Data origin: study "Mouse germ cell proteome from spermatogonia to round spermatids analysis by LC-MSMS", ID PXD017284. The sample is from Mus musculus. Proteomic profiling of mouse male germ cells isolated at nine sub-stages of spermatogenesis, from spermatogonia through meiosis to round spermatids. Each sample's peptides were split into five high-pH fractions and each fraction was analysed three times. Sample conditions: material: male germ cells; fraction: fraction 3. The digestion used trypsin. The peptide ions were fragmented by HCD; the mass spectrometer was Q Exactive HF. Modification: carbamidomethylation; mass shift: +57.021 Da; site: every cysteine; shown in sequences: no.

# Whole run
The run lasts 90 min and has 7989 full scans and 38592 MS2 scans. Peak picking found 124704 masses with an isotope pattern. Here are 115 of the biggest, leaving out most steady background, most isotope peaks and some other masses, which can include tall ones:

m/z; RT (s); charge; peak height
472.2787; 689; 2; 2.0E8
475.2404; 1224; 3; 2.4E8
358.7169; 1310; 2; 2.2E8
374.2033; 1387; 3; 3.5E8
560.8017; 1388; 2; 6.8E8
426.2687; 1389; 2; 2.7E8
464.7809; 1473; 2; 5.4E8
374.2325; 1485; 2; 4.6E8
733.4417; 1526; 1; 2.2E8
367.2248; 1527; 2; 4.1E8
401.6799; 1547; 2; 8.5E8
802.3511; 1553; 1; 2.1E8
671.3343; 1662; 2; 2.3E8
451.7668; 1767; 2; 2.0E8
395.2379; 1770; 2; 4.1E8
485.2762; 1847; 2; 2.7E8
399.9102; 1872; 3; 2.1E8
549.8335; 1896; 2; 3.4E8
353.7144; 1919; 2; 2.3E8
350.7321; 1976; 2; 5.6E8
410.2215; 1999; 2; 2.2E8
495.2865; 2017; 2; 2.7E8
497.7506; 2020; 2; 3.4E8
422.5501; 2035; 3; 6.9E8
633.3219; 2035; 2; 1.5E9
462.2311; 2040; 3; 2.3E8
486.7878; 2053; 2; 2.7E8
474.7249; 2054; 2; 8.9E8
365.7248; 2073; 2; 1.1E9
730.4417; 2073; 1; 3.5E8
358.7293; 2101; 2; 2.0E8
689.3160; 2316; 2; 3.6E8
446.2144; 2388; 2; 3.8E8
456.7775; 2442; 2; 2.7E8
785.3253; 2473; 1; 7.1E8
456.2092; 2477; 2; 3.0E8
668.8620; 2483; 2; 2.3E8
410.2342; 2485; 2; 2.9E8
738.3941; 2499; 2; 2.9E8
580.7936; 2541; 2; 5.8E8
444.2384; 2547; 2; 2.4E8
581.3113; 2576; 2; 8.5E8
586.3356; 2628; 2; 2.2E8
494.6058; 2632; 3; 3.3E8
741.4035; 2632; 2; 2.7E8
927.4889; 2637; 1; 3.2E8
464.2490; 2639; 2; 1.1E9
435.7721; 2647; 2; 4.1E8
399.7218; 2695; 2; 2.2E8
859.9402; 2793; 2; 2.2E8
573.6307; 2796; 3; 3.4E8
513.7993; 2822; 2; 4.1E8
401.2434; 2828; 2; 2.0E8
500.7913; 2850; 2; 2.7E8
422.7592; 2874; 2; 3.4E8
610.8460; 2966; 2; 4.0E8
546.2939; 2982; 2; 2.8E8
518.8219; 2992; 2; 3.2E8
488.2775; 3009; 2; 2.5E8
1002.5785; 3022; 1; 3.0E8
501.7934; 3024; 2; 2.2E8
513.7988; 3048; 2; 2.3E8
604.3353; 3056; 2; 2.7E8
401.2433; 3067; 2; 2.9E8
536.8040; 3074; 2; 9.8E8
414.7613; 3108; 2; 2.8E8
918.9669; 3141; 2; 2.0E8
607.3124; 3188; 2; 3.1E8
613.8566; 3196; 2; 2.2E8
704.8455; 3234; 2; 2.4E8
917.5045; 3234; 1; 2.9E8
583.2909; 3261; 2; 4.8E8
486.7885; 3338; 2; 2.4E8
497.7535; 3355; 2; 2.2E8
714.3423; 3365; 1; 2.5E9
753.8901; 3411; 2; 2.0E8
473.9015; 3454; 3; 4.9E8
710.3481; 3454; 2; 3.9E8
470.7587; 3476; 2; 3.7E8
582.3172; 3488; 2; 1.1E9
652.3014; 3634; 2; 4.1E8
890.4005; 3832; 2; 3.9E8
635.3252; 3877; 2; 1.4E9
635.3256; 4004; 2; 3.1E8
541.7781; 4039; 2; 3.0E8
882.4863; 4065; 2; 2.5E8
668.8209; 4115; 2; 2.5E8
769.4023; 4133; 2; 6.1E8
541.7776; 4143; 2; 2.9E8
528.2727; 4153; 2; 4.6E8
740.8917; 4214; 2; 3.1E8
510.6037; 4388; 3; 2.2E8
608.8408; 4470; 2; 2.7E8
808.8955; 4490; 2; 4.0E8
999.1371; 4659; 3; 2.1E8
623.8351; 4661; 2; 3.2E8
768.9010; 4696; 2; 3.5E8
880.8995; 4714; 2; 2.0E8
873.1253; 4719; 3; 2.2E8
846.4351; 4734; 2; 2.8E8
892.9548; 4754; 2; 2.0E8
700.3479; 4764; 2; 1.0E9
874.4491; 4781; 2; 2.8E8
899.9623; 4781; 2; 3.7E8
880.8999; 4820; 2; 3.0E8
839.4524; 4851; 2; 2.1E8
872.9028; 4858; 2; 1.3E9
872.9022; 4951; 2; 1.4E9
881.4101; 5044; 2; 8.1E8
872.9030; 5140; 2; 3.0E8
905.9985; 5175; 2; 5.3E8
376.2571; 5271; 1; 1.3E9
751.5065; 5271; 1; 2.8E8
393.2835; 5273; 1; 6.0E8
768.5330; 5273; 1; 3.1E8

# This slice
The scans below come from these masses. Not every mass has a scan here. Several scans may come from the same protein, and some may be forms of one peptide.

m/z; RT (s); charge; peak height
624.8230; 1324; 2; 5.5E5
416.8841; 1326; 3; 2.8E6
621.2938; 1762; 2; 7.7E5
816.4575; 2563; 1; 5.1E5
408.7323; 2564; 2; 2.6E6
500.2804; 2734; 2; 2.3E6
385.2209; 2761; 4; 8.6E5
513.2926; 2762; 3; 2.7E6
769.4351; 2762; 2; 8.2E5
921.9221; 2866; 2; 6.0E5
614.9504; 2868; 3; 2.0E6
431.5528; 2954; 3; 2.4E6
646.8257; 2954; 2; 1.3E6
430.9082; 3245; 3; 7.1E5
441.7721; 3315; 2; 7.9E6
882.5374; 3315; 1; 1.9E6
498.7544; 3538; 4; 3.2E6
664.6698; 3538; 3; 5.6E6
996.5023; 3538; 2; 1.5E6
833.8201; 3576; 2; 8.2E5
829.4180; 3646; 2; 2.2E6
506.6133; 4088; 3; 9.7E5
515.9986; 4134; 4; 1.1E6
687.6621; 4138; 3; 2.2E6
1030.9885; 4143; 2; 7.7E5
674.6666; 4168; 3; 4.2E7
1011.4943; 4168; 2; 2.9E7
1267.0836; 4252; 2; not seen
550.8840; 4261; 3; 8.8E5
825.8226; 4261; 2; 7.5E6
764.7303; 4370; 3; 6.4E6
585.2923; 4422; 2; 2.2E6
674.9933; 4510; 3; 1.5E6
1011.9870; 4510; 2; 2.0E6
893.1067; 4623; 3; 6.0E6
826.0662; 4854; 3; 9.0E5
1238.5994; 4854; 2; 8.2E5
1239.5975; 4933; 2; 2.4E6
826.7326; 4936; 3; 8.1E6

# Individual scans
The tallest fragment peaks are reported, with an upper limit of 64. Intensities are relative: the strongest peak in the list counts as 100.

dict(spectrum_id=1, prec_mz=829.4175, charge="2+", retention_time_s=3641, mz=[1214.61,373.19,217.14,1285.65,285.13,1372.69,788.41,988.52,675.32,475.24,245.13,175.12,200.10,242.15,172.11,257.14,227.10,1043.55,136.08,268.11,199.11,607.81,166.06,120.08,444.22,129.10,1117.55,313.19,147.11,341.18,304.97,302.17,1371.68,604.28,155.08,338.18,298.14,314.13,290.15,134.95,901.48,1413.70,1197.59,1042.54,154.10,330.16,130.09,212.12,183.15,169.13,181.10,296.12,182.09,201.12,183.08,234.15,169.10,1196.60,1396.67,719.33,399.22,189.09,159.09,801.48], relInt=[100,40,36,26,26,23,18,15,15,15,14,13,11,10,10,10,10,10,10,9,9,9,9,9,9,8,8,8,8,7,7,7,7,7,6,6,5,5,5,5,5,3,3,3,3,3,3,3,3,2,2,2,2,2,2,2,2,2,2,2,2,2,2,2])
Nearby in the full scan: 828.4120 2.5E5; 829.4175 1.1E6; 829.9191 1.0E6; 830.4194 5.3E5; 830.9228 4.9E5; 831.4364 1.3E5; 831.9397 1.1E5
Likeliest peptide: MLQAPESILAEHYR (prob. 0.99)
Protein: Nucleoside diphosphate kinase, mitochondrial (Nme4, Q9WV84)
Ions assigned: imm(Y) = 136.08, int. AP = 169.10, int. QA-28 = 172.11, y1 = 175.12, int. PE-28 = 199.11, int. QA = 200.10, int. SI = 201.12, a2 = 217.14, int. PE = 227.10, int. LQ = 242.15, b2 = 245.13, int. PES-18 = 296.12, int. APE = 298.14, int. LQA = 313.19, int. PES = 314.13, int. ESI = 330.16, y2 = 338.18, b3 = 373.19, b4 = 444.22, y3 = 475.24, y4 = 604.28, y10^2 = 607.81, y5 = 675.32, y6 = 788.41, y7 = 901.48, y8 = 988.52, y9 = 1117.55, y10-18 = 1196.60, y10-17 = 1197.59, y10 = 1214.61, y11 = 1285.65, y12-17 = 1396.67, y12 = 1413.70

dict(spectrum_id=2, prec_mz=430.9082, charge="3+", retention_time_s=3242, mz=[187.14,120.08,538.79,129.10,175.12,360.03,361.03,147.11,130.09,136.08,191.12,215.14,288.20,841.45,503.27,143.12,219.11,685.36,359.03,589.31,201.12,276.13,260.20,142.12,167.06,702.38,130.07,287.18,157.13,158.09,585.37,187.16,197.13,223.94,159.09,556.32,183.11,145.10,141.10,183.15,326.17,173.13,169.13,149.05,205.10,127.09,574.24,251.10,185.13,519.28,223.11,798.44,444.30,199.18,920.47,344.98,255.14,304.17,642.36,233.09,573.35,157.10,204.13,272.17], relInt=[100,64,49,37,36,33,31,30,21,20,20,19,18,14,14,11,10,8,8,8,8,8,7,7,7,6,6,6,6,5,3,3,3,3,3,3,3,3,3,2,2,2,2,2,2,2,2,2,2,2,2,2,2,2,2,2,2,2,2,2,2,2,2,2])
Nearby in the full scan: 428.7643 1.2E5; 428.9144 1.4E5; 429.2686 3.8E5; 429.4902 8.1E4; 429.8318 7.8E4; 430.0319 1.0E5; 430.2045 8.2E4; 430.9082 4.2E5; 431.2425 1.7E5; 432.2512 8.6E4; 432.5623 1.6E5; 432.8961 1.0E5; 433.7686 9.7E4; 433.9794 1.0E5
Likeliest peptide: TLAFGVEELRR (prob. 0.99)
Protein: Transmembrane and coiled-coil domain-containing protein 6 (Tmco6, Q8BQX5)
Ions assigned: imm(F) = 120.08, int. GV-28 = 129.10, int. GV = 157.10, int. LA-28 = 157.13, y1-17 = 158.09, y1 = 175.12, int. LA = 185.13, a2 = 187.14, int. AF-28 = 191.12, b2-18 = 197.13, int. FG = 205.10, b2 = 215.14, int. AF = 219.11, int. AFG = 276.13, y4^2 = 287.18, y3 = 444.30, y8^2 = 503.27, y9^2 = 538.79, y4-17 = 556.32, y4 = 573.35, y5-17 = 685.36, y5 = 702.38, y7-17 = 841.45

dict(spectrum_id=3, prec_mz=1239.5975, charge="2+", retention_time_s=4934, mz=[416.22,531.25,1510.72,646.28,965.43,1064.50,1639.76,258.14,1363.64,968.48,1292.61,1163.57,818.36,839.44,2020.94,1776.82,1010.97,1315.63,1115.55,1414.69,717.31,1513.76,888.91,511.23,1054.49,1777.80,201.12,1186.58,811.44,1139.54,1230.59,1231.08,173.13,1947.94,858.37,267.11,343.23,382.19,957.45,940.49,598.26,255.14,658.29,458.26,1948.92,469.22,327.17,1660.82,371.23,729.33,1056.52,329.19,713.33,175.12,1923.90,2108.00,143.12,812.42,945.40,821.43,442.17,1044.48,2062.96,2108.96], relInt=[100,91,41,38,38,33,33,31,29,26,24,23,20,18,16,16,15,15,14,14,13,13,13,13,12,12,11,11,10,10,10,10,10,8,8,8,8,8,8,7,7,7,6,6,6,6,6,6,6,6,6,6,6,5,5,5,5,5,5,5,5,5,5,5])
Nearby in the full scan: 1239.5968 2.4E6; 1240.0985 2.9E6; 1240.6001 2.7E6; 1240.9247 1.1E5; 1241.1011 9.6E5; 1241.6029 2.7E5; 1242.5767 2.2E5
Likeliest peptide: SLGISPFHEFAEVVFTAN(+0.98)DSGPR (prob. 0.99)
Protein: Transthyretin (TTR, O46375, Bos taurus), a common contaminant
Ions assigned: a2 = 173.13, y1 = 175.12, b2 = 201.12, y2-17 = 255.14, b3 = 258.14, int. HE = 267.11, y3 = 329.19, a4 = 343.23, b4 = 371.23, int. PFH = 382.19, y4 = 416.22, b5 = 458.26, int. SPFH = 469.22, int. PFHE = 511.23, y5 = 531.25, y6 = 646.28, int. PFHEF = 658.29, y7 = 717.31, int. PFHEFA = 729.33, a8 = 811.44, y8 = 818.36, b8-18 = 821.43, b8 = 839.44, y16^2 = 888.91, a9 = 940.49, y9 = 965.43, b9 = 968.48, y18^2 = 1010.97, y19^2 = 1054.49, y10 = 1064.50, b10 = 1115.55, y21^2 = 1139.54, y11 = 1163.57, b11 = 1186.58, parent-18^2 = 1230.59, parent-17^2 = 1231.08, y12 = 1292.61, b12 = 1315.63, y13 = 1363.64, b13 = 1414.69, y14 = 1510.72, b14 = 1513.76, y15 = 1639.76, b15 = 1660.82, y16 = 1776.82, b18 = 1947.94, y18 = 2020.94, b19 = 2062.96

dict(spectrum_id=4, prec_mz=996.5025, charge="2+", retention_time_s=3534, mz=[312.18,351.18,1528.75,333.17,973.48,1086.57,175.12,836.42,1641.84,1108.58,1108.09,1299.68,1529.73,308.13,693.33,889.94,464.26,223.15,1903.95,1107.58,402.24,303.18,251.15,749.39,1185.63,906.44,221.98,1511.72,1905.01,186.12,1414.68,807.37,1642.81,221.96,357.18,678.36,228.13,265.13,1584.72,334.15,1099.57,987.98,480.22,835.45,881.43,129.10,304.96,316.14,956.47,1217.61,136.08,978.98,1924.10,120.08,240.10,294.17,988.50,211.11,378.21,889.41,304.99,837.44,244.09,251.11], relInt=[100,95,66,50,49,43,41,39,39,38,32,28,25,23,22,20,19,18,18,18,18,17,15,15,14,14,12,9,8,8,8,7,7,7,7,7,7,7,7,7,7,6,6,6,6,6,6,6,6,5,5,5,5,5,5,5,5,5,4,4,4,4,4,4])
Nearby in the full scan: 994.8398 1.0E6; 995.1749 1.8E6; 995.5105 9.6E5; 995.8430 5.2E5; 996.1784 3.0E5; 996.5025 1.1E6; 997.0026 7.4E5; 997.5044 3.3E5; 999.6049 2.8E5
Likeliest peptide: NVHINDNVLHSAFEVGAR (prob. 0.99)
Protein: GDP-L-fucose synthase (Gfus, P23591)
Ions assigned: imm(F) = 120.08, y1 = 175.12, a2 = 186.12, int. HI-28 = 223.15, int. IN = 228.13, int. HI = 251.15, y3 = 303.18, b3-18 = 333.17, b3-17 = 334.15, b3 = 351.18, int. EVGA = 357.18, y4 = 402.24, b4 = 464.26, int. HIND = 480.22, y6 = 678.36, b6 = 693.33, y7 = 749.39, b7 = 807.37, y8 = 836.42, y16-17^2 = 881.43, b8-17 = 889.41, y16^2 = 889.94, b8 = 906.44, y9 = 973.48, parent-17^2 = 987.98, y10 = 1086.57, y11 = 1185.63, y12 = 1299.68, y13 = 1414.68, y14-17 = 1511.72, y14 = 1528.75, y15 = 1641.84

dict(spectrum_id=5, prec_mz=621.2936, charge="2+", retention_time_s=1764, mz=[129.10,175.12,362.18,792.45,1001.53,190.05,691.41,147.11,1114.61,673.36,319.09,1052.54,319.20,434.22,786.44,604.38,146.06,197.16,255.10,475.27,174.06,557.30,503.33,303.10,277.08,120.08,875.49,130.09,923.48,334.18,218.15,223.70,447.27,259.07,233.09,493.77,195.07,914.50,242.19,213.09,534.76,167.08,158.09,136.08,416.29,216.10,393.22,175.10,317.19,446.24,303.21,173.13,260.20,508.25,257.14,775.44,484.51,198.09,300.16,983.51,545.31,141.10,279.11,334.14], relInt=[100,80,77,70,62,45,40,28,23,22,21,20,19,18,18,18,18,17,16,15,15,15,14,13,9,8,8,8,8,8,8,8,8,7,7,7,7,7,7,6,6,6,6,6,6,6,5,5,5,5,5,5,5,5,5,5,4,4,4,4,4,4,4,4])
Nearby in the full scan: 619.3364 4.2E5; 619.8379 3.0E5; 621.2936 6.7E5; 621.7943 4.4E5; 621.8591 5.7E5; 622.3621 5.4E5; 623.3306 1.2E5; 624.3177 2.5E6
Likeliest peptide: (+42.01)-M(+15.99)EMTSTSLKR (prob. 0.95)
Protein: Pseudouridylate synthase 7 homolog (Pus7, Q91VU7)
Ions assigned: y1-17 = 158.09, y1 = 175.12, b1 = 190.05, b2-64 = 255.10, y2 = 303.21, b2 = 319.09, y3 = 416.29, y4 = 503.33, y5 = 604.38, y6 = 691.41, y7 = 792.45, y9 = 1052.54
Likely co-fragmented peptide: KLSQLQVEAAR (2+, m/z 621.86): b2 = 242.19, y3 = 317.19, y4 = 446.24, y5 = 545.31, y6 = 673.36, y9 = 1001.53

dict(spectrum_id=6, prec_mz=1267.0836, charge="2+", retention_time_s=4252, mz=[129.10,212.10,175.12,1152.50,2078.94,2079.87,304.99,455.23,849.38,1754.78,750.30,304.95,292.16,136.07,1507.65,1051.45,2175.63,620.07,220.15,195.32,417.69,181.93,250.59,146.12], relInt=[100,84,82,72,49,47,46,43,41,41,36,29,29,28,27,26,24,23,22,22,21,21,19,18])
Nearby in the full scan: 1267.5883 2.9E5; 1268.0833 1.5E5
Likeliest peptide: YKYPNISCELLTSDVSQMNDR (prob. 0.90)
Protein: Serine/threonine-protein phosphatase 6 regulatory subunit 3 (Ppp6r3, Q922D4)
Ions assigned: imm(Y) = 136.07, y1 = 175.12, int. PN = 212.10, b2 = 292.16, b3 = 455.23, y7 = 849.38, y9 = 1051.45, y10 = 1152.50, y15 = 1754.78, y18 = 2078.94

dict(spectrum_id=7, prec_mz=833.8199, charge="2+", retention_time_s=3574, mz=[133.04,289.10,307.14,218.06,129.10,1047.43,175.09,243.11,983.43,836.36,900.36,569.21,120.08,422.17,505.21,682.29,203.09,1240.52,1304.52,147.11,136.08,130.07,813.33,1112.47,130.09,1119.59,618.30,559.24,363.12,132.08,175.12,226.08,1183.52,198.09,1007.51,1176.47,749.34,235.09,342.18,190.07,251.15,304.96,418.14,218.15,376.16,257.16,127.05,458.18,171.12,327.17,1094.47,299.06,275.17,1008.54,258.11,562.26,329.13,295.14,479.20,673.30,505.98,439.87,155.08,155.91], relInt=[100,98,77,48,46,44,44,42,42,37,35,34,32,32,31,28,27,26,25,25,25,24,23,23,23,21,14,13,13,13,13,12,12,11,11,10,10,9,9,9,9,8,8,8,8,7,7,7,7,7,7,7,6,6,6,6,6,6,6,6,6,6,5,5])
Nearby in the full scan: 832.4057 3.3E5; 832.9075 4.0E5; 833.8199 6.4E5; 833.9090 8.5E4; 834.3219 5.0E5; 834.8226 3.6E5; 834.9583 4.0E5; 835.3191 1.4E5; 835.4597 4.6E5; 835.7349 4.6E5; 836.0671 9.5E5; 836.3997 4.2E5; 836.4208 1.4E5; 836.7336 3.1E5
Likeliest peptide: MACGAEFSMLM(+15.99)DCK (prob. 0.99)
Protein: Protein RCC2 (Rcc2, Q8BK67)
Ions assigned: imm(F) = 120.08, y1-18 = 129.10, y1-17 = 130.09, imm(C(cam)) = 133.04, y1 = 147.11, a2 = 175.09, b2 = 203.09, int. ACG = 289.10, y2 = 307.14, b3 = 363.12, int. LM(+15.99)D = 376.16, y3 = 422.17, int. SMLM(+15.99) = 479.20, y4-64 = 505.21, y4 = 569.21, y5-64 = 618.30, y5 = 682.29, y6-64 = 749.34, y6 = 813.33, y7-64 = 836.36, y7 = 900.36, y8-64 = 983.43, y8 = 1047.43, y9-64 = 1112.47, y9 = 1176.47, y10-64 = 1183.52, y11 = 1304.52

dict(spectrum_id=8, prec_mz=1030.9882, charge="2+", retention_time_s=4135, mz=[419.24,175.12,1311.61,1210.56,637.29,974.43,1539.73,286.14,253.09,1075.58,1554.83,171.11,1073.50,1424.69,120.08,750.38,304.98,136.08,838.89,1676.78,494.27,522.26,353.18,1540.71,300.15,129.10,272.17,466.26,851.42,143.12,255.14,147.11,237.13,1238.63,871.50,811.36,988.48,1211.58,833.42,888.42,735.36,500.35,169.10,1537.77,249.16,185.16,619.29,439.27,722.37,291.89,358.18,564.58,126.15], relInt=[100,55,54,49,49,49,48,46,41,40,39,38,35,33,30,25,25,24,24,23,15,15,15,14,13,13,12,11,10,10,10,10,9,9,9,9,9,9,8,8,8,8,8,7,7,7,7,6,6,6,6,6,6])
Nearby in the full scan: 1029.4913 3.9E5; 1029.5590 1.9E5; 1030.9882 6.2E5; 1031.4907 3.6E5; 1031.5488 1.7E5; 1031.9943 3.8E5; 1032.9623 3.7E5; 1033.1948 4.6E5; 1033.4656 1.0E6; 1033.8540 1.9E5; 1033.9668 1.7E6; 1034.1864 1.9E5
Likeliest peptide: GLDVHDITHVYNYDFPR (prob. 0.99)
Protein: RNA helicase (Ddx43, D3Z6P9)
Ions assigned: imm(F) = 120.08, imm(Y) = 136.08, a2 = 143.12, b2 = 171.11, y1 = 175.12, int. VH = 237.13, int. HD = 253.09, y2-17 = 255.14, y2 = 272.17, b3 = 286.14, y3 = 419.24, b5 = 522.26, b6-18 = 619.29, b6 = 637.29, b7 = 750.38, y6 = 811.36, b8-18 = 833.42, y13^2 = 838.89, b8 = 851.42, y14^2 = 888.42, y7 = 974.43, b9 = 988.48, y8 = 1073.50, y9 = 1210.56, y10 = 1311.61, y11 = 1424.69, y12 = 1539.73, y13 = 1676.78

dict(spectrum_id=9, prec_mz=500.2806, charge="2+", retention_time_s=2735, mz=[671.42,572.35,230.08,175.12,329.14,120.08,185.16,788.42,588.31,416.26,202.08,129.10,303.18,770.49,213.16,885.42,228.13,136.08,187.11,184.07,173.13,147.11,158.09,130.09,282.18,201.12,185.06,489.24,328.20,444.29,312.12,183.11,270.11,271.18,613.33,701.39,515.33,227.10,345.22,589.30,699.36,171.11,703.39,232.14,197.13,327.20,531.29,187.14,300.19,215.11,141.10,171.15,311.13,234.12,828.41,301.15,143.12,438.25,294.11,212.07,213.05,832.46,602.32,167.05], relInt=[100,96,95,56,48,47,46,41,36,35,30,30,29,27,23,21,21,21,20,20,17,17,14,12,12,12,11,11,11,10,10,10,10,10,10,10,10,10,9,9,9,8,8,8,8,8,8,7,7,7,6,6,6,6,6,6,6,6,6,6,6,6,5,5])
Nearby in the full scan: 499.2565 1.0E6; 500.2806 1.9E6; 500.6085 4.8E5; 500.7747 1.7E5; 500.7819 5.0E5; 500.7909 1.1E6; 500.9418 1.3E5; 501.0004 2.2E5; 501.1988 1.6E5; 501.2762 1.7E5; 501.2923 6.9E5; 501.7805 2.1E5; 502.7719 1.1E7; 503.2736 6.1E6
Likeliest peptide: NDVVGAVIGR (prob. 0.99)
Protein: RNA helicase (Ddx43, D3Z6P9)
Ions assigned: int. AV-28 = 143.12, y1-17 = 158.09, int. AV = 171.11, y1 = 175.12, int. VI-28 = 185.16, a2 = 202.08, b2-18 = 212.07, b2-17 = 213.05, int. VI = 213.16, y2-17 = 215.11, int. VGA = 228.13, b2 = 230.08, y2 = 232.14, a3 = 301.15, b3-18 = 311.13, b3-17 = 312.12, int. VVGA = 327.20, y3-17 = 328.20, b3 = 329.14, y3 = 345.22, y4 = 444.29, y5 = 515.33, y6 = 572.35, y7 = 671.42, y8 = 770.49

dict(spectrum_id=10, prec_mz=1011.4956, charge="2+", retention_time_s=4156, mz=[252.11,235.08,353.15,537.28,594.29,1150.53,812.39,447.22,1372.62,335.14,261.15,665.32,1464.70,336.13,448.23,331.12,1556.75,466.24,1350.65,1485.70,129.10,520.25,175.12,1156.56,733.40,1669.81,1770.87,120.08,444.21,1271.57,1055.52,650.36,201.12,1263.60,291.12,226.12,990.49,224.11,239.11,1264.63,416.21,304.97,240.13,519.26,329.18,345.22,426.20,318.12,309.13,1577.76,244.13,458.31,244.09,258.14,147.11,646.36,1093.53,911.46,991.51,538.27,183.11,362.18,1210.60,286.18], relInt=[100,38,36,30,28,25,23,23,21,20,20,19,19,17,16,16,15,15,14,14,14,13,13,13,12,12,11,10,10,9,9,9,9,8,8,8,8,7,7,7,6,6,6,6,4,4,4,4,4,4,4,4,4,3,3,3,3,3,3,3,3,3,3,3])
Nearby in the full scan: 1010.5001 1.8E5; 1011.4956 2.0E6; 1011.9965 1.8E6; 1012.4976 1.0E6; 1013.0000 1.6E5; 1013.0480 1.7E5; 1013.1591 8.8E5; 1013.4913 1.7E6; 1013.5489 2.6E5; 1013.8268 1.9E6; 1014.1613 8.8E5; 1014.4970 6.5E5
Likeliest peptide: NHTLALTDTGSVFAFGENK (prob. 0.99)
Protein: Protein RCC2 (Rcc2, Q8BK67)
Ions assigned: imm(F) = 120.08, y1-18 = 129.10, y1 = 147.11, a2 = 224.11, b2-17 = 235.08, int. HT = 239.11, int. EN = 244.09, y2-17 = 244.13, b2 = 252.11, y2 = 261.15, int. TLA = 286.18, b3-18 = 335.14, b3-17 = 336.13, b3 = 353.15, y4 = 447.22, b4-18 = 448.23, b4 = 466.24, b5-18 = 519.26, b5-17 = 520.25, b5 = 537.28, y5 = 594.29, b6 = 650.36, y6 = 665.32, b7-18 = 733.40, y7 = 812.39, y8 = 911.46, y10 = 1055.52, b11-18 = 1093.53, y11 = 1156.56, b12 = 1210.60, y12 = 1271.57, y13 = 1372.62, y14 = 1485.70, y15 = 1556.75, y17 = 1770.87

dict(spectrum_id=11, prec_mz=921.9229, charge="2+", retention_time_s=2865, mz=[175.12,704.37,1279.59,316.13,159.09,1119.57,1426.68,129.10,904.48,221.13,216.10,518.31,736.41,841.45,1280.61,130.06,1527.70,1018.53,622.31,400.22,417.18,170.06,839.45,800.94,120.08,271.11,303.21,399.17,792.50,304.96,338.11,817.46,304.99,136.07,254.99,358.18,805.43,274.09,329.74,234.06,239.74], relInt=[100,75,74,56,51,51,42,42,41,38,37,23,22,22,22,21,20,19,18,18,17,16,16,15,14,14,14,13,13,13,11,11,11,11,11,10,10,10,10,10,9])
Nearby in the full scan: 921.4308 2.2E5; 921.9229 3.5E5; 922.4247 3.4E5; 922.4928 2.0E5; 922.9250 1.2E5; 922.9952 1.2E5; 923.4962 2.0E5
Likeliest peptide: WETFCTNSLGETNKR (prob. 0.99)
Protein: Serine/threonine-protein phosphatase 6 regulatory subunit 3 (Ppp6r3, Q922D4)
Ions assigned: imm(F) = 120.08, imm(W) = 159.09, y1 = 175.12, y2 = 303.21, b2 = 316.13, b3-18 = 399.17, y3-17 = 400.22, b3 = 417.18, y4 = 518.31, y6 = 704.37, y7 = 817.46, y8 = 904.48, y9 = 1018.53, y10 = 1119.57, y11 = 1279.59, y12 = 1426.68, y13 = 1527.70

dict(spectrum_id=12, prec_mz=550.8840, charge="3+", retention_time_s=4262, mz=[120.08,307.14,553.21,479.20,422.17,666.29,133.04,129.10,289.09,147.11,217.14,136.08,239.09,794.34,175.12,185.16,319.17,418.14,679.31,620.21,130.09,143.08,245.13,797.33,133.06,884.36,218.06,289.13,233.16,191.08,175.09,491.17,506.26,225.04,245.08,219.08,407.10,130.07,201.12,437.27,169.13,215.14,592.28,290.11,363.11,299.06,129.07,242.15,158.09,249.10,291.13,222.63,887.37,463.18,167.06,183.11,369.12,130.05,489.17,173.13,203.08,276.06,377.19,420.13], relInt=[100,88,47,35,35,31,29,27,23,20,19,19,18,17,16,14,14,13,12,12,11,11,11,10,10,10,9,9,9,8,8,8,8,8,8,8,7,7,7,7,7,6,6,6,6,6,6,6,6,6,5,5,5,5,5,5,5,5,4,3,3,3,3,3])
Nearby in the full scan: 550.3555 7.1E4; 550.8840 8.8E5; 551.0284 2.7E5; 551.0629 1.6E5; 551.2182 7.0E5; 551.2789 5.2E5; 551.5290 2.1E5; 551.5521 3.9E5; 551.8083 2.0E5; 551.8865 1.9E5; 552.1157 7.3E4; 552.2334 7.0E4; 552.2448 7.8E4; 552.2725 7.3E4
Against scan 7, the neutral mass is about 16.00 Da lighter. The peaks in common include that scan's b2, b3, y1, y2 and y3. Shifted by that mass: scan 7's y4 to 553.21, y5 to 666.29, y6 to 797.33, y7 to 884.36.
Likeliest peptide: MACGAEFSMLMDCK (prob. 0.99)
Protein: Protein RCC2 (Rcc2, Q8BK67)
Ions assigned: imm(F) = 120.08, int. GA = 129.07, y1-18 = 129.10, y1-17 = 130.09, imm(C(cam)) = 133.04, y1 = 147.11, a2 = 175.09, int. SM-28 = 191.08, b2 = 203.08, int. ML-28 = 217.14, int. CG = 218.06, int. SM = 219.08, int. ML = 245.13, int. DC = 276.06, int. ACG = 289.09, y2-18 = 289.13, y2-17 = 290.11, y2 = 307.14, b3 = 363.11, int. MDC = 407.10, int. CGAE = 418.14, b4 = 420.13, y3 = 422.17, a5 = 463.18, b5 = 491.17, y4 = 553.21, b6 = 620.21, y5 = 666.29, y6 = 797.33, y7 = 884.36
Likely co-fragmented peptide: QHKPSIIFIDEVDSLCGSR (4+, m/z 551.03): y1 = 175.12, y3 = 319.17, y4 = 479.20, y5 = 592.28, y6 = 679.31, y7 = 794.34

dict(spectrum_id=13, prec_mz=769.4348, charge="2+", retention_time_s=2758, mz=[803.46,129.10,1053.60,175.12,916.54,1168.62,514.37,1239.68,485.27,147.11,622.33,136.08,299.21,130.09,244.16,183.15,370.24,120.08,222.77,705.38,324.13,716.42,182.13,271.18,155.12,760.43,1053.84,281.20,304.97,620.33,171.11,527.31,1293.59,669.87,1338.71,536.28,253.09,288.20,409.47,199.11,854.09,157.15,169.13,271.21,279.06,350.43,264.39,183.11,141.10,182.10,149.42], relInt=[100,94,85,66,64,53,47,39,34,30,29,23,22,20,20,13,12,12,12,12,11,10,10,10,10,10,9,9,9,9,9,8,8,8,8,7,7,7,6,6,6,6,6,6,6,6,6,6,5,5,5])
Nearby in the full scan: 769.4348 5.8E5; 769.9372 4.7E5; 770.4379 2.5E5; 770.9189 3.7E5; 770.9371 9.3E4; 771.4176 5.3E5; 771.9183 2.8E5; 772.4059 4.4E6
Likeliest peptide: KAVADHLSSDLILR (prob. 0.99)
Protein: RNA helicase (Ddx43, D3Z6P9)
Ions assigned: int. AV = 171.11, y1 = 175.12, b2-18 = 182.13, b2-17 = 183.11, int. DH = 253.09, y2-17 = 271.18, a3 = 271.21, b3-18 = 281.20, y2 = 288.20, b3 = 299.21, int. ADH = 324.13, b4 = 370.24, b5 = 485.27, y4 = 514.37, y9^2 = 527.31, y11^2 = 620.33, b6 = 622.33, y12^2 = 669.87, y13^2 = 705.38, y6 = 716.42, parent-18^2 = 760.43, y7 = 803.46, y8 = 916.54, y9 = 1053.60, y10 = 1168.62, y11 = 1239.68, y12 = 1338.71

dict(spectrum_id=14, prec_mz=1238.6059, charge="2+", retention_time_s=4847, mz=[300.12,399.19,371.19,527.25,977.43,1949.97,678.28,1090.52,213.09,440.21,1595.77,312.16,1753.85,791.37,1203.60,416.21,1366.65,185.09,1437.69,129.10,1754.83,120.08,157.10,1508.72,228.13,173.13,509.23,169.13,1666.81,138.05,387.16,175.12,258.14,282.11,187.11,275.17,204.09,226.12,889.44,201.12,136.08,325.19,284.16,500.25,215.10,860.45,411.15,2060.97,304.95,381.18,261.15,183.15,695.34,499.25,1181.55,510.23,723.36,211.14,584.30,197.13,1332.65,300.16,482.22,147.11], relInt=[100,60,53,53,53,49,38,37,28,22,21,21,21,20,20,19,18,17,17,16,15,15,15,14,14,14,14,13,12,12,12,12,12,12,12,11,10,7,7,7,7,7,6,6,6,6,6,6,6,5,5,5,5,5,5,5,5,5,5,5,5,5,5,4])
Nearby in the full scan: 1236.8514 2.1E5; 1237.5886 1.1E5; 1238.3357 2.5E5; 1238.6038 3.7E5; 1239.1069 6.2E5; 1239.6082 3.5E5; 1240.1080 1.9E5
Likeliest peptide: SPDVQPVSASAAYILGEICQDQK (prob. 0.90)
Protein: Ras GTPase-activating protein 2 (Rasa2, P58069)
Ions assigned: y1-18 = 129.10, imm(Y) = 136.08, y1 = 147.11, a2 = 157.10, int. PV-28 = 169.13, b2 = 185.09, int. VS = 187.11, int. PV = 197.13, int. PD = 213.09, int. DV = 215.10, int. QP = 226.12, int. VQ = 228.13, y2-17 = 258.14, y2 = 275.17, b3-18 = 282.11, int. PVS = 284.16, b3 = 300.12, int. LGE = 300.16, int. PDV = 312.16, int. VQP = 325.19, a4 = 371.19, b4-18 = 381.18, b4 = 399.19, int. PDVQ = 440.21, a5 = 499.25, y4-18 = 500.25, b5-18 = 509.23, b5-17 = 510.23, b5 = 527.25, y5 = 678.28, b7 = 723.36, y6 = 791.37, y8 = 977.43, y9 = 1090.52, y10 = 1203.60, y11 = 1366.65, y12 = 1437.69, y13 = 1508.72, y14 = 1595.77, y15 = 1666.81, y16 = 1753.85, y18 = 1949.97

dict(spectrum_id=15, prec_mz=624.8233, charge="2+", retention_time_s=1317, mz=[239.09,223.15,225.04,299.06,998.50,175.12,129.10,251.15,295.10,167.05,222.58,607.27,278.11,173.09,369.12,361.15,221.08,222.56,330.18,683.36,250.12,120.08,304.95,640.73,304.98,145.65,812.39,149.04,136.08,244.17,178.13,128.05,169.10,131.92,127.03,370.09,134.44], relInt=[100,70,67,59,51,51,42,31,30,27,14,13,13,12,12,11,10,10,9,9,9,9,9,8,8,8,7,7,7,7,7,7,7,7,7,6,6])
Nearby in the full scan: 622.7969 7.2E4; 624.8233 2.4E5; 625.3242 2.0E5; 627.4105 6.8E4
Likeliest peptide: HISVESLHGNR (prob. 0.90)
Protein: RNA helicase (Ddx43, D3Z6P9)
Ions assigned: y1 = 175.12, a2 = 223.15, b2 = 251.15, y6 = 683.36, y7 = 812.39, y9 = 998.50

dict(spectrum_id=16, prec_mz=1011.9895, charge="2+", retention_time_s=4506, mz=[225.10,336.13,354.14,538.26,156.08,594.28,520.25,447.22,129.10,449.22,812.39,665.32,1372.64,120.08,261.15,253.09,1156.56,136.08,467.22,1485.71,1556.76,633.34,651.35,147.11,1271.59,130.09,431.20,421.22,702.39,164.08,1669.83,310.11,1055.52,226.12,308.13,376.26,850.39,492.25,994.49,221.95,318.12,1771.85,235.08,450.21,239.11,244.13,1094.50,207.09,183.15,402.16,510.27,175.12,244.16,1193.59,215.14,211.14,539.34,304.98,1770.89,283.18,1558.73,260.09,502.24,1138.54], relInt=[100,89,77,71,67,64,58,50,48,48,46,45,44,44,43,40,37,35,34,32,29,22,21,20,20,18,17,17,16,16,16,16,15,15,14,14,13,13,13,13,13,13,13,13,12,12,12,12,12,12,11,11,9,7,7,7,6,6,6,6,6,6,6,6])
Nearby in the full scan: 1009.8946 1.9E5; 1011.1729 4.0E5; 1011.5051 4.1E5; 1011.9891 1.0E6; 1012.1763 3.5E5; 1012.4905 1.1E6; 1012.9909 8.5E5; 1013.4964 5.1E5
Compared with scan 10, the neutral mass is about 0.99 Da heavier. Shared peaks include that scan's y7, y10, y11, y12, y13, y14, y15 and y17. Moved by the same mass: that scan's b2 to 253.09, b3 to 354.14, b4 to 467.22, b5 to 538.26, b6 to 651.35.
Likeliest peptide: N(+0.98)HTLALTDTGSVFAFGENK (prob. 0.99)
Protein: Protein RCC2 (Rcc2, Q8BK67)
Ions assigned: imm(F) = 120.08, y1-18 = 129.10, y1-17 = 130.09, y1 = 147.11, int. TL = 215.14, a2 = 225.10, b2-18 = 235.08, int. HT = 239.11, y2-17 = 244.13, b2 = 253.09, y2 = 261.15, b3-18 = 336.13, b3 = 354.14, y4 = 447.22, b4-18 = 449.22, b4 = 467.22, a5 = 510.27, b5-18 = 520.25, b5 = 538.26, y5 = 594.28, b6-18 = 633.34, b6 = 651.35, y6 = 665.32, y7 = 812.39, b8-17 = 850.39, y10 = 1055.52, b11-18 = 1094.50, y11-18 = 1138.54, y11 = 1156.56, b12-18 = 1193.59, y12 = 1271.59, y13 = 1372.64, y14 = 1485.71, y15 = 1556.76, b15-18 = 1558.73, y16 = 1669.83, y17 = 1770.89

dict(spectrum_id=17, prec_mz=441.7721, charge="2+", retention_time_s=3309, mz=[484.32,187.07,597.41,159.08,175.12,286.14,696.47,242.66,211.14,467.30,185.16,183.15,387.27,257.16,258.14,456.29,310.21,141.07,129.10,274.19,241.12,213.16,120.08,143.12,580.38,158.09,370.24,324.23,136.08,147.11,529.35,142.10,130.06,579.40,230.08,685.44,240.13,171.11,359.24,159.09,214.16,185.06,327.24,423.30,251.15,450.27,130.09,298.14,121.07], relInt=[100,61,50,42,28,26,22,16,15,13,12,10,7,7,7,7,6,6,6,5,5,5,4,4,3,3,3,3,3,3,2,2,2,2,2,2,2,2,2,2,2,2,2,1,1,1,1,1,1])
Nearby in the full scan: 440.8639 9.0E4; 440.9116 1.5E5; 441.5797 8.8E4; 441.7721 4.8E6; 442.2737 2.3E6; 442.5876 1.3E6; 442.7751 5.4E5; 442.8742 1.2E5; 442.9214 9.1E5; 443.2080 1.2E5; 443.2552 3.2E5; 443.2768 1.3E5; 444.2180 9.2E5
Likeliest peptide: DAVLPLVR (prob. 0.99)
Protein: Ras GTPase-activating protein 2 (Rasa2, P58069)
Ions assigned: int. AV-28 = 143.12, y1-17 = 158.09, a2 = 159.08, int. AV = 171.11, y1 = 175.12, int. LP-28 = 183.15, int. VL-28 = 185.16, b2 = 187.07, int. LP = 211.14, int. VL = 213.16, y4^2 = 242.66, y2-17 = 257.16, a3 = 258.14, y2 = 274.19, b3 = 286.14, int. VLP = 310.21, int. LPL = 324.23, y3-17 = 370.24, y3 = 387.27, int. VLPL = 423.30, y4-17 = 467.30, y4 = 484.32, y5-17 = 580.38, y5 = 597.41, y6 = 696.47

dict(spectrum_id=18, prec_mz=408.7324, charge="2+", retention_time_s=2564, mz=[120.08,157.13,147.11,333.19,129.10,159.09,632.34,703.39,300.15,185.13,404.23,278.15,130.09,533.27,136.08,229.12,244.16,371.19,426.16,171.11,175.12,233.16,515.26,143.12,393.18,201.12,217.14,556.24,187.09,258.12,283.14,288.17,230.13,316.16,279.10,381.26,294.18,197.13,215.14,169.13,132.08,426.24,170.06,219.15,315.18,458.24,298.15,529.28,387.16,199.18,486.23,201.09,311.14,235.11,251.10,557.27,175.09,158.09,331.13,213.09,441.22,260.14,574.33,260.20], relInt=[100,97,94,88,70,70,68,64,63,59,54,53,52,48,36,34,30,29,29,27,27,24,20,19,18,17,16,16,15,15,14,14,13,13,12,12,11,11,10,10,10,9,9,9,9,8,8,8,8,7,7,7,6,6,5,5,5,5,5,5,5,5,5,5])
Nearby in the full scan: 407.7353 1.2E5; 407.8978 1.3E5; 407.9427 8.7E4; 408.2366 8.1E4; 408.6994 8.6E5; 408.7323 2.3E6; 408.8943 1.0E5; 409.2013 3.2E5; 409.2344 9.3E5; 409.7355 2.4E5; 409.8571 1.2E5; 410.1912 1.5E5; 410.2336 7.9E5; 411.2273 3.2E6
Likeliest peptide: LAVEAWK (prob. 0.99)
Protein: Coiled-coil domain-containing protein 112 (Ccdc112, A0AUP1)
Ions assigned: y1-18 = 129.10, y1-17 = 130.09, int. AV-28 = 143.12, y1 = 147.11, a2 = 157.13, imm(W) = 159.09, int. AV = 171.11, b2 = 185.13, int. EA = 201.09, int. VE-28 = 201.12, int. VE = 229.12, int. AW-28 = 230.13, int. AW = 258.12, int. AVE = 300.15, y2-18 = 315.18, y2-17 = 316.16, y2 = 333.19, int. AVEA = 371.19, int. EAW = 387.16, y3 = 404.23, int. VEAW = 486.23, y4-18 = 515.26, y4 = 533.27, y5 = 632.34

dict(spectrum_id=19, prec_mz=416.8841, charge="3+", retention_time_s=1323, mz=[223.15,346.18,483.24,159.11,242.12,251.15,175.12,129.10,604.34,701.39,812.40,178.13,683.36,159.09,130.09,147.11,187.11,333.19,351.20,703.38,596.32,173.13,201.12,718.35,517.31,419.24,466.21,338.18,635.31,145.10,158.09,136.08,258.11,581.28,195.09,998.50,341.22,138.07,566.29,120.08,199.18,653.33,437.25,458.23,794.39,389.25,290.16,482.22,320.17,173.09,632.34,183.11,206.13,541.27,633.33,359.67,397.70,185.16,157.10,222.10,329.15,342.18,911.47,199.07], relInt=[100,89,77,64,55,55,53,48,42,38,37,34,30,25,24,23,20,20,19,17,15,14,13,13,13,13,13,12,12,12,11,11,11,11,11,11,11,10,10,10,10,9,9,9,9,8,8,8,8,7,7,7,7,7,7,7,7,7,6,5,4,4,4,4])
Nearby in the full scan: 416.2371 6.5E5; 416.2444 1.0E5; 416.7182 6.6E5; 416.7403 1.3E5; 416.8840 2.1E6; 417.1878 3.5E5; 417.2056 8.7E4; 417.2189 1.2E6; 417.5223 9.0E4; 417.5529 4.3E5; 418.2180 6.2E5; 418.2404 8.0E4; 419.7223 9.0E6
Same neutral mass as scan 15, at another charge and at about the same time. Shared peaks include scan 15's b2, y1, y6, y7 and y9.
Likeliest peptide: HISVESLHGNR (prob. 0.99)
Protein: RNA helicase (Ddx43, D3Z6P9)
Ions assigned: y1-17 = 158.09, int. SV-28 = 159.11, int. IS-28 = 173.13, y1 = 175.12, int. IS-18 = 183.11, int. SV = 187.11, int. HG = 195.09, int. IS = 201.12, a2 = 223.15, y4^2 = 242.12, b2 = 251.15, b3-18 = 320.17, y3-17 = 329.15, b3 = 338.18, y6^2 = 342.18, y3 = 346.18, y7-18^2 = 397.70, b4-18 = 419.24, b4 = 437.25, y4-17 = 466.21, y4 = 483.24, b5 = 566.29, y5 = 596.32, b6-18 = 635.31, b6 = 653.33, y6 = 683.36, y7-18 = 794.39, y7 = 812.40, y8 = 911.47, y9 = 998.50
Likely co-fragmented peptide: MPSQITR (2+, m/z 416.72): y3 = 389.25, y4 = 517.31, y5 = 604.34, y6 = 701.39

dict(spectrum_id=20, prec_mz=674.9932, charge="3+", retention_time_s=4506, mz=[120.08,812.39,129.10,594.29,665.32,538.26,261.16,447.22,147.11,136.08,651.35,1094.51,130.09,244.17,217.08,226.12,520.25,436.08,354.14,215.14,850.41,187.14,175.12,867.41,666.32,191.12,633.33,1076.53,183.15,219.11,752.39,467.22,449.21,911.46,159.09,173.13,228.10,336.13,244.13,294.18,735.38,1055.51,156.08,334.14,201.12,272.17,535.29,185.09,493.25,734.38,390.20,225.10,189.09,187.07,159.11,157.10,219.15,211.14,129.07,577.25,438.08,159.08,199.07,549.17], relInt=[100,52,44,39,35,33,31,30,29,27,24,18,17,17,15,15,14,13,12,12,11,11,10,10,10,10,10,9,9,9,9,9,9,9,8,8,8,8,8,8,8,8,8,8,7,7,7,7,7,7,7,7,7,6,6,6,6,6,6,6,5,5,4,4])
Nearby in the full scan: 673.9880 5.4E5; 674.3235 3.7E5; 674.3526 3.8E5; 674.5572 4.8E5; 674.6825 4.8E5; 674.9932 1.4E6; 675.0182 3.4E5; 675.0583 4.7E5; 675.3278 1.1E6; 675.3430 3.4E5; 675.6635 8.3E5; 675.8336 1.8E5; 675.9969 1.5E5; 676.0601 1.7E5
The same neutral mass as scan 16, at another charge and at about the same time. Recurring here: scan 16's b6, y1, y2, y4, y5, y6, y7 and y10.
Likeliest peptide: N(+0.98)HTLALTDTGSVFAFGENK (prob. 0.98)
Protein: Protein RCC2 (Rcc2, Q8BK67)
Ions assigned: imm(F) = 120.08, y1-18 = 129.10, y1-17 = 130.09, y1 = 147.11, int. TG = 159.08, int. GE = 187.07, int. TL-28 = 187.14, int. TD-28 = 189.09, int. FA-28 = 191.12, int. TD-18 = 199.07, int. TL = 215.14, int. TD = 217.08, int. FA = 219.11, a2 = 225.10, y2-17 = 244.13, y2 = 261.16, int. FGE = 334.14, b3-18 = 336.13, b3 = 354.14, y3 = 390.20, y4 = 447.22, b4-18 = 449.21, b4 = 467.22, b5-18 = 520.25, b5 = 538.26, y5 = 594.29, b6-18 = 633.33, b6 = 651.35, y6 = 665.32, b7-18 = 734.38, b7 = 752.39, y7 = 812.39, b8 = 867.41, y8 = 911.46, y10 = 1055.51, b11-18 = 1094.51

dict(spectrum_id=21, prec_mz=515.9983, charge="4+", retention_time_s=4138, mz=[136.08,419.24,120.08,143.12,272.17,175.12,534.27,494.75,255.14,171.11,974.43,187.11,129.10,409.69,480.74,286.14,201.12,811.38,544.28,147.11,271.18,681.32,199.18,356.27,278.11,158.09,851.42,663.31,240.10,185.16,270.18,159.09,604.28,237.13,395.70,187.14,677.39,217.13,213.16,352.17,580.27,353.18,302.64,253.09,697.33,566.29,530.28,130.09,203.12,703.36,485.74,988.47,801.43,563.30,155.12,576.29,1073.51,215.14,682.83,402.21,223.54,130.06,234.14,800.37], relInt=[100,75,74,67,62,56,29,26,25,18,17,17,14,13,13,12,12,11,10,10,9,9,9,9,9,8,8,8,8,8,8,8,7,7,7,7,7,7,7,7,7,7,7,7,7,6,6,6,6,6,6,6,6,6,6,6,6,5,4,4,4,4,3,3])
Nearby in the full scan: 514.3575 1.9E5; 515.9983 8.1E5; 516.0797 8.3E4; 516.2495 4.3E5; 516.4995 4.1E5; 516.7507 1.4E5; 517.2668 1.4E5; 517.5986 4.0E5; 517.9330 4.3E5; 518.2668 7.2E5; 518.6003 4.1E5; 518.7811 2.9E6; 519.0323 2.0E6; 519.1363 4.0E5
The same neutral mass as scan 8, in a different charge state and at about the same time. The peaks in common include that scan's b3, b8, b9, y1, y2, y3, y6 and y7.
Likeliest peptide: GLDVHDITHVYNYDFPR (prob. 0.99)
Protein: RNA helicase (Ddx43, D3Z6P9)
Ions assigned: imm(F) = 120.08, imm(Y) = 136.08, a2 = 143.12, y1-17 = 158.09, b2 = 171.11, y1 = 175.12, int. IT-28 = 187.14, int. IT = 215.14, int. VH = 237.13, int. HD = 253.09, y2-17 = 255.14, y2 = 272.17, int. YN = 278.11, b3 = 286.14, y3-17 = 402.21, y3 = 419.24, b9-18^2 = 485.74, b9^2 = 494.75, y4 = 534.27, b10^2 = 544.28, b12^2 = 682.83, y5 = 697.33, y6 = 811.38, b8 = 851.42, y7 = 974.43, b9 = 988.47

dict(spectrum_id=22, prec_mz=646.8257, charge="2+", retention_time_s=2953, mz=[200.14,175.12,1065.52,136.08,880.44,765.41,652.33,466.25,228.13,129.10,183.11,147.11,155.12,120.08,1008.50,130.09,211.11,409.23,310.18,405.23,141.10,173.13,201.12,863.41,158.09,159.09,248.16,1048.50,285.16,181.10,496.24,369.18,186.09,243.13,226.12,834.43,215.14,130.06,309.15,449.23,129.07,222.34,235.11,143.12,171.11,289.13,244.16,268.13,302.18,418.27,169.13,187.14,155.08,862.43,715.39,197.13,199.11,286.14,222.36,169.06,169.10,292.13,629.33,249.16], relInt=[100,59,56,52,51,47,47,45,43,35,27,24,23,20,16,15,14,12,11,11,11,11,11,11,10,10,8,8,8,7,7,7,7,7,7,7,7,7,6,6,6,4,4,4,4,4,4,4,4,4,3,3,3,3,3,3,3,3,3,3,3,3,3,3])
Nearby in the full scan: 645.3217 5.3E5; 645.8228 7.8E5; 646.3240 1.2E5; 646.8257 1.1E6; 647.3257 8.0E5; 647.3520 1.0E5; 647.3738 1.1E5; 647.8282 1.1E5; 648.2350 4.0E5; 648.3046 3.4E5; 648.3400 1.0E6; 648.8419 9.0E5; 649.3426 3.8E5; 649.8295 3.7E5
Likeliest peptide: NLGQN(+0.98)LWGPHR (prob. 0.99)
Protein: Protein RCC2 (Rcc2, Q8BK67)
Ions assigned: int. LG-28 = 143.12, int. GP = 155.08, y1-17 = 158.09, imm(W) = 159.09, int. LG = 171.11, y1 = 175.12, int. GQ = 186.09, a2 = 200.14, b2-17 = 211.11, b2 = 228.13, b3-17 = 268.13, b3 = 285.16, y3 = 409.23, y4-17 = 449.23, y4 = 466.25, y8-17^2 = 496.24, y5 = 652.33, y6 = 765.41, y7-17 = 863.41, y7 = 880.44, y8 = 1008.50, y9-17 = 1048.50, y9 = 1065.52

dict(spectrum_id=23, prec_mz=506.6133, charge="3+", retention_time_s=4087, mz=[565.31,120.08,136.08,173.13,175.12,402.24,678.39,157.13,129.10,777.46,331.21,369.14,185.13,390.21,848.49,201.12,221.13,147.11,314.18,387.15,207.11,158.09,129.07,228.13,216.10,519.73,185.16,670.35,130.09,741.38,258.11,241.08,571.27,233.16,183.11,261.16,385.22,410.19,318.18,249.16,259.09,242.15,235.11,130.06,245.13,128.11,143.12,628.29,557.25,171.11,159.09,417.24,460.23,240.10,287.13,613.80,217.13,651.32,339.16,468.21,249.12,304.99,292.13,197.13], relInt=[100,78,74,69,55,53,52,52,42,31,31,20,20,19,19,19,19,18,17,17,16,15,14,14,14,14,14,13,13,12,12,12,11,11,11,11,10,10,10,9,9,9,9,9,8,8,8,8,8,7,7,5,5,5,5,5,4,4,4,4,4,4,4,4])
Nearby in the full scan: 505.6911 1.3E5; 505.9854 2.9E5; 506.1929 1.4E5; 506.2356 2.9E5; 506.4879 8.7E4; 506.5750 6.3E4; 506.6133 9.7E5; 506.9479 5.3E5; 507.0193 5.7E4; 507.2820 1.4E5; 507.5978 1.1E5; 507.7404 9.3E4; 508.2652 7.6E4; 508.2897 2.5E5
Likeliest peptide: QQLEELQLFKNK (prob. 0.90)
Protein: Pseudouridylate synthase 7 homolog (Pus7, Q91VU7)
Ions assigned: imm(F) = 120.08, y1-18 = 129.10, y1-17 = 130.09, y1 = 147.11, b2-17 = 240.10, y2 = 261.16, b5 = 628.29, b6 = 741.38, y6 = 777.46

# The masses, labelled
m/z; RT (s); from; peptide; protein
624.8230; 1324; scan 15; HISVESLHGNR; Ddx43
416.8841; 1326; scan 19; HISVESLHGNR; Ddx43
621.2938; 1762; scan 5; (+42.01)-M(+15.99)EMTSTSLKR; Pus7
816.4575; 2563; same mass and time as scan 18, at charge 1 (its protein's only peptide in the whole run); LAVEAWK; Ccdc112 (rests on one peptide)
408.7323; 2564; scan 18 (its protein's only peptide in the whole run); LAVEAWK; Ccdc112 (rests on one peptide)
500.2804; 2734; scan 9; NDVVGAVIGR; Ddx43
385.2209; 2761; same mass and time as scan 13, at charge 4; KAVADHLSSDLILR; Ddx43
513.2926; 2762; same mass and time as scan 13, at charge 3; KAVADHLSSDLILR; Ddx43
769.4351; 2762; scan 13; KAVADHLSSDLILR; Ddx43
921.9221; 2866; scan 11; WETFCTNSLGETNKR; Ppp6r3
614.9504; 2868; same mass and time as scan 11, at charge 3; WETFCTNSLGETNKR; Ppp6r3
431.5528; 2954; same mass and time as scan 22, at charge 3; NLGQN(+0.98)LWGPHR; Rcc2
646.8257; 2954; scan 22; NLGQN(+0.98)LWGPHR; Rcc2
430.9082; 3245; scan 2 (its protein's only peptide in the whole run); TLAFGVEELRR; Tmco6 (rests on one peptide)
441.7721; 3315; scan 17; DAVLPLVR; Rasa2
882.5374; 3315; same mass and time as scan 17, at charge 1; DAVLPLVR; Rasa2
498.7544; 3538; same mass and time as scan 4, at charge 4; NVHINDNVLHSAFEVGAR; Gfus
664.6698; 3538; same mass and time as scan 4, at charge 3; NVHINDNVLHSAFEVGAR; Gfus
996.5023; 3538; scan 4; NVHINDNVLHSAFEVGAR; Gfus
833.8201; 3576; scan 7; MACGAEFSMLM(+15.99)DCK; Rcc2
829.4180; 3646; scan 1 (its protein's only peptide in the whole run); MLQAPESILAEHYR; Nme4 (rests on one peptide)
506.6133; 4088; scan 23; QQLEELQLFKNK; Pus7
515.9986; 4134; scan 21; GLDVHDITHVYNYDFPR; Ddx43
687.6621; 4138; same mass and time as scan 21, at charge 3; GLDVHDITHVYNYDFPR; Ddx43
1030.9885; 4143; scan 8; GLDVHDITHVYNYDFPR; Ddx43
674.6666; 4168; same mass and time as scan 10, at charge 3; NHTLALTDTGSVFAFGENK; Rcc2
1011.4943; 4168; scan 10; NHTLALTDTGSVFAFGENK; Rcc2
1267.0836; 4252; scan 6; YKYPNISCELLTSDVSQMNDR; Ppp6r3
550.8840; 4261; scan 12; MACGAEFSMLMDCK; Rcc2
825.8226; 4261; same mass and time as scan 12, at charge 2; MACGAEFSMLMDCK; Rcc2
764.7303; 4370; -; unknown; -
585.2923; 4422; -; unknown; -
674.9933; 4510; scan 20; N(+0.98)HTLALTDTGSVFAFGENK; Rcc2
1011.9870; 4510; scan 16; N(+0.98)HTLALTDTGSVFAFGENK; Rcc2
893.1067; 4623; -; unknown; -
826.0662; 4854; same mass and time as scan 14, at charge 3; SPDVQPVSASAAYILGEICQDQK; Rasa2
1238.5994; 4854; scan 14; SPDVQPVSASAAYILGEICQDQK; Rasa2
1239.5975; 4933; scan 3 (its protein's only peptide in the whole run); SLGISPFHEFAEVVFTAN(+0.98)DSGPR; TTR of Bos taurus, a contaminant (rests on one peptide)
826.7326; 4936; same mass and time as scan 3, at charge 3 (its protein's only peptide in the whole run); SLGISPFHEFAEVVFTAN(+0.98)DSGPR; TTR of Bos taurus, a contaminant (rests on one peptide)

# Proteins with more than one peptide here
- Scans 5 and 23: 2 peptides of Pseudouridylate synthase 7 homolog (Pus7, Q91VU7). These scans cover residues 1-10 and 176-187 of its 660 residues.
- Scans 6 and 11: 2 peptides of Serine/threonine-protein phosphatase 6 regulatory subunit 3 (Ppp6r3, Q922D4). These scans cover residues 75-95 and 496-510 of its 844 residues.
- Scans 7, 10, 12, 16, 20 and 22: 3 peptides of Protein RCC2 (Rcc2, Q8BK67). These scans cover residues 129-139, 210-228 and 257-270 of its 520 residues.
- Scans 8, 9, 13, 15, 19 and 21: 4 peptides of RNA helicase (Ddx43, D3Z6P9). These scans cover residues 75-84, 495-519 and 548-564 of its 646 residues.
- Scans 14 and 17: 2 peptides of Ras GTPase-activating protein 2 (Rasa2, P58069). These scans cover residues 335-365 of its 847 residues.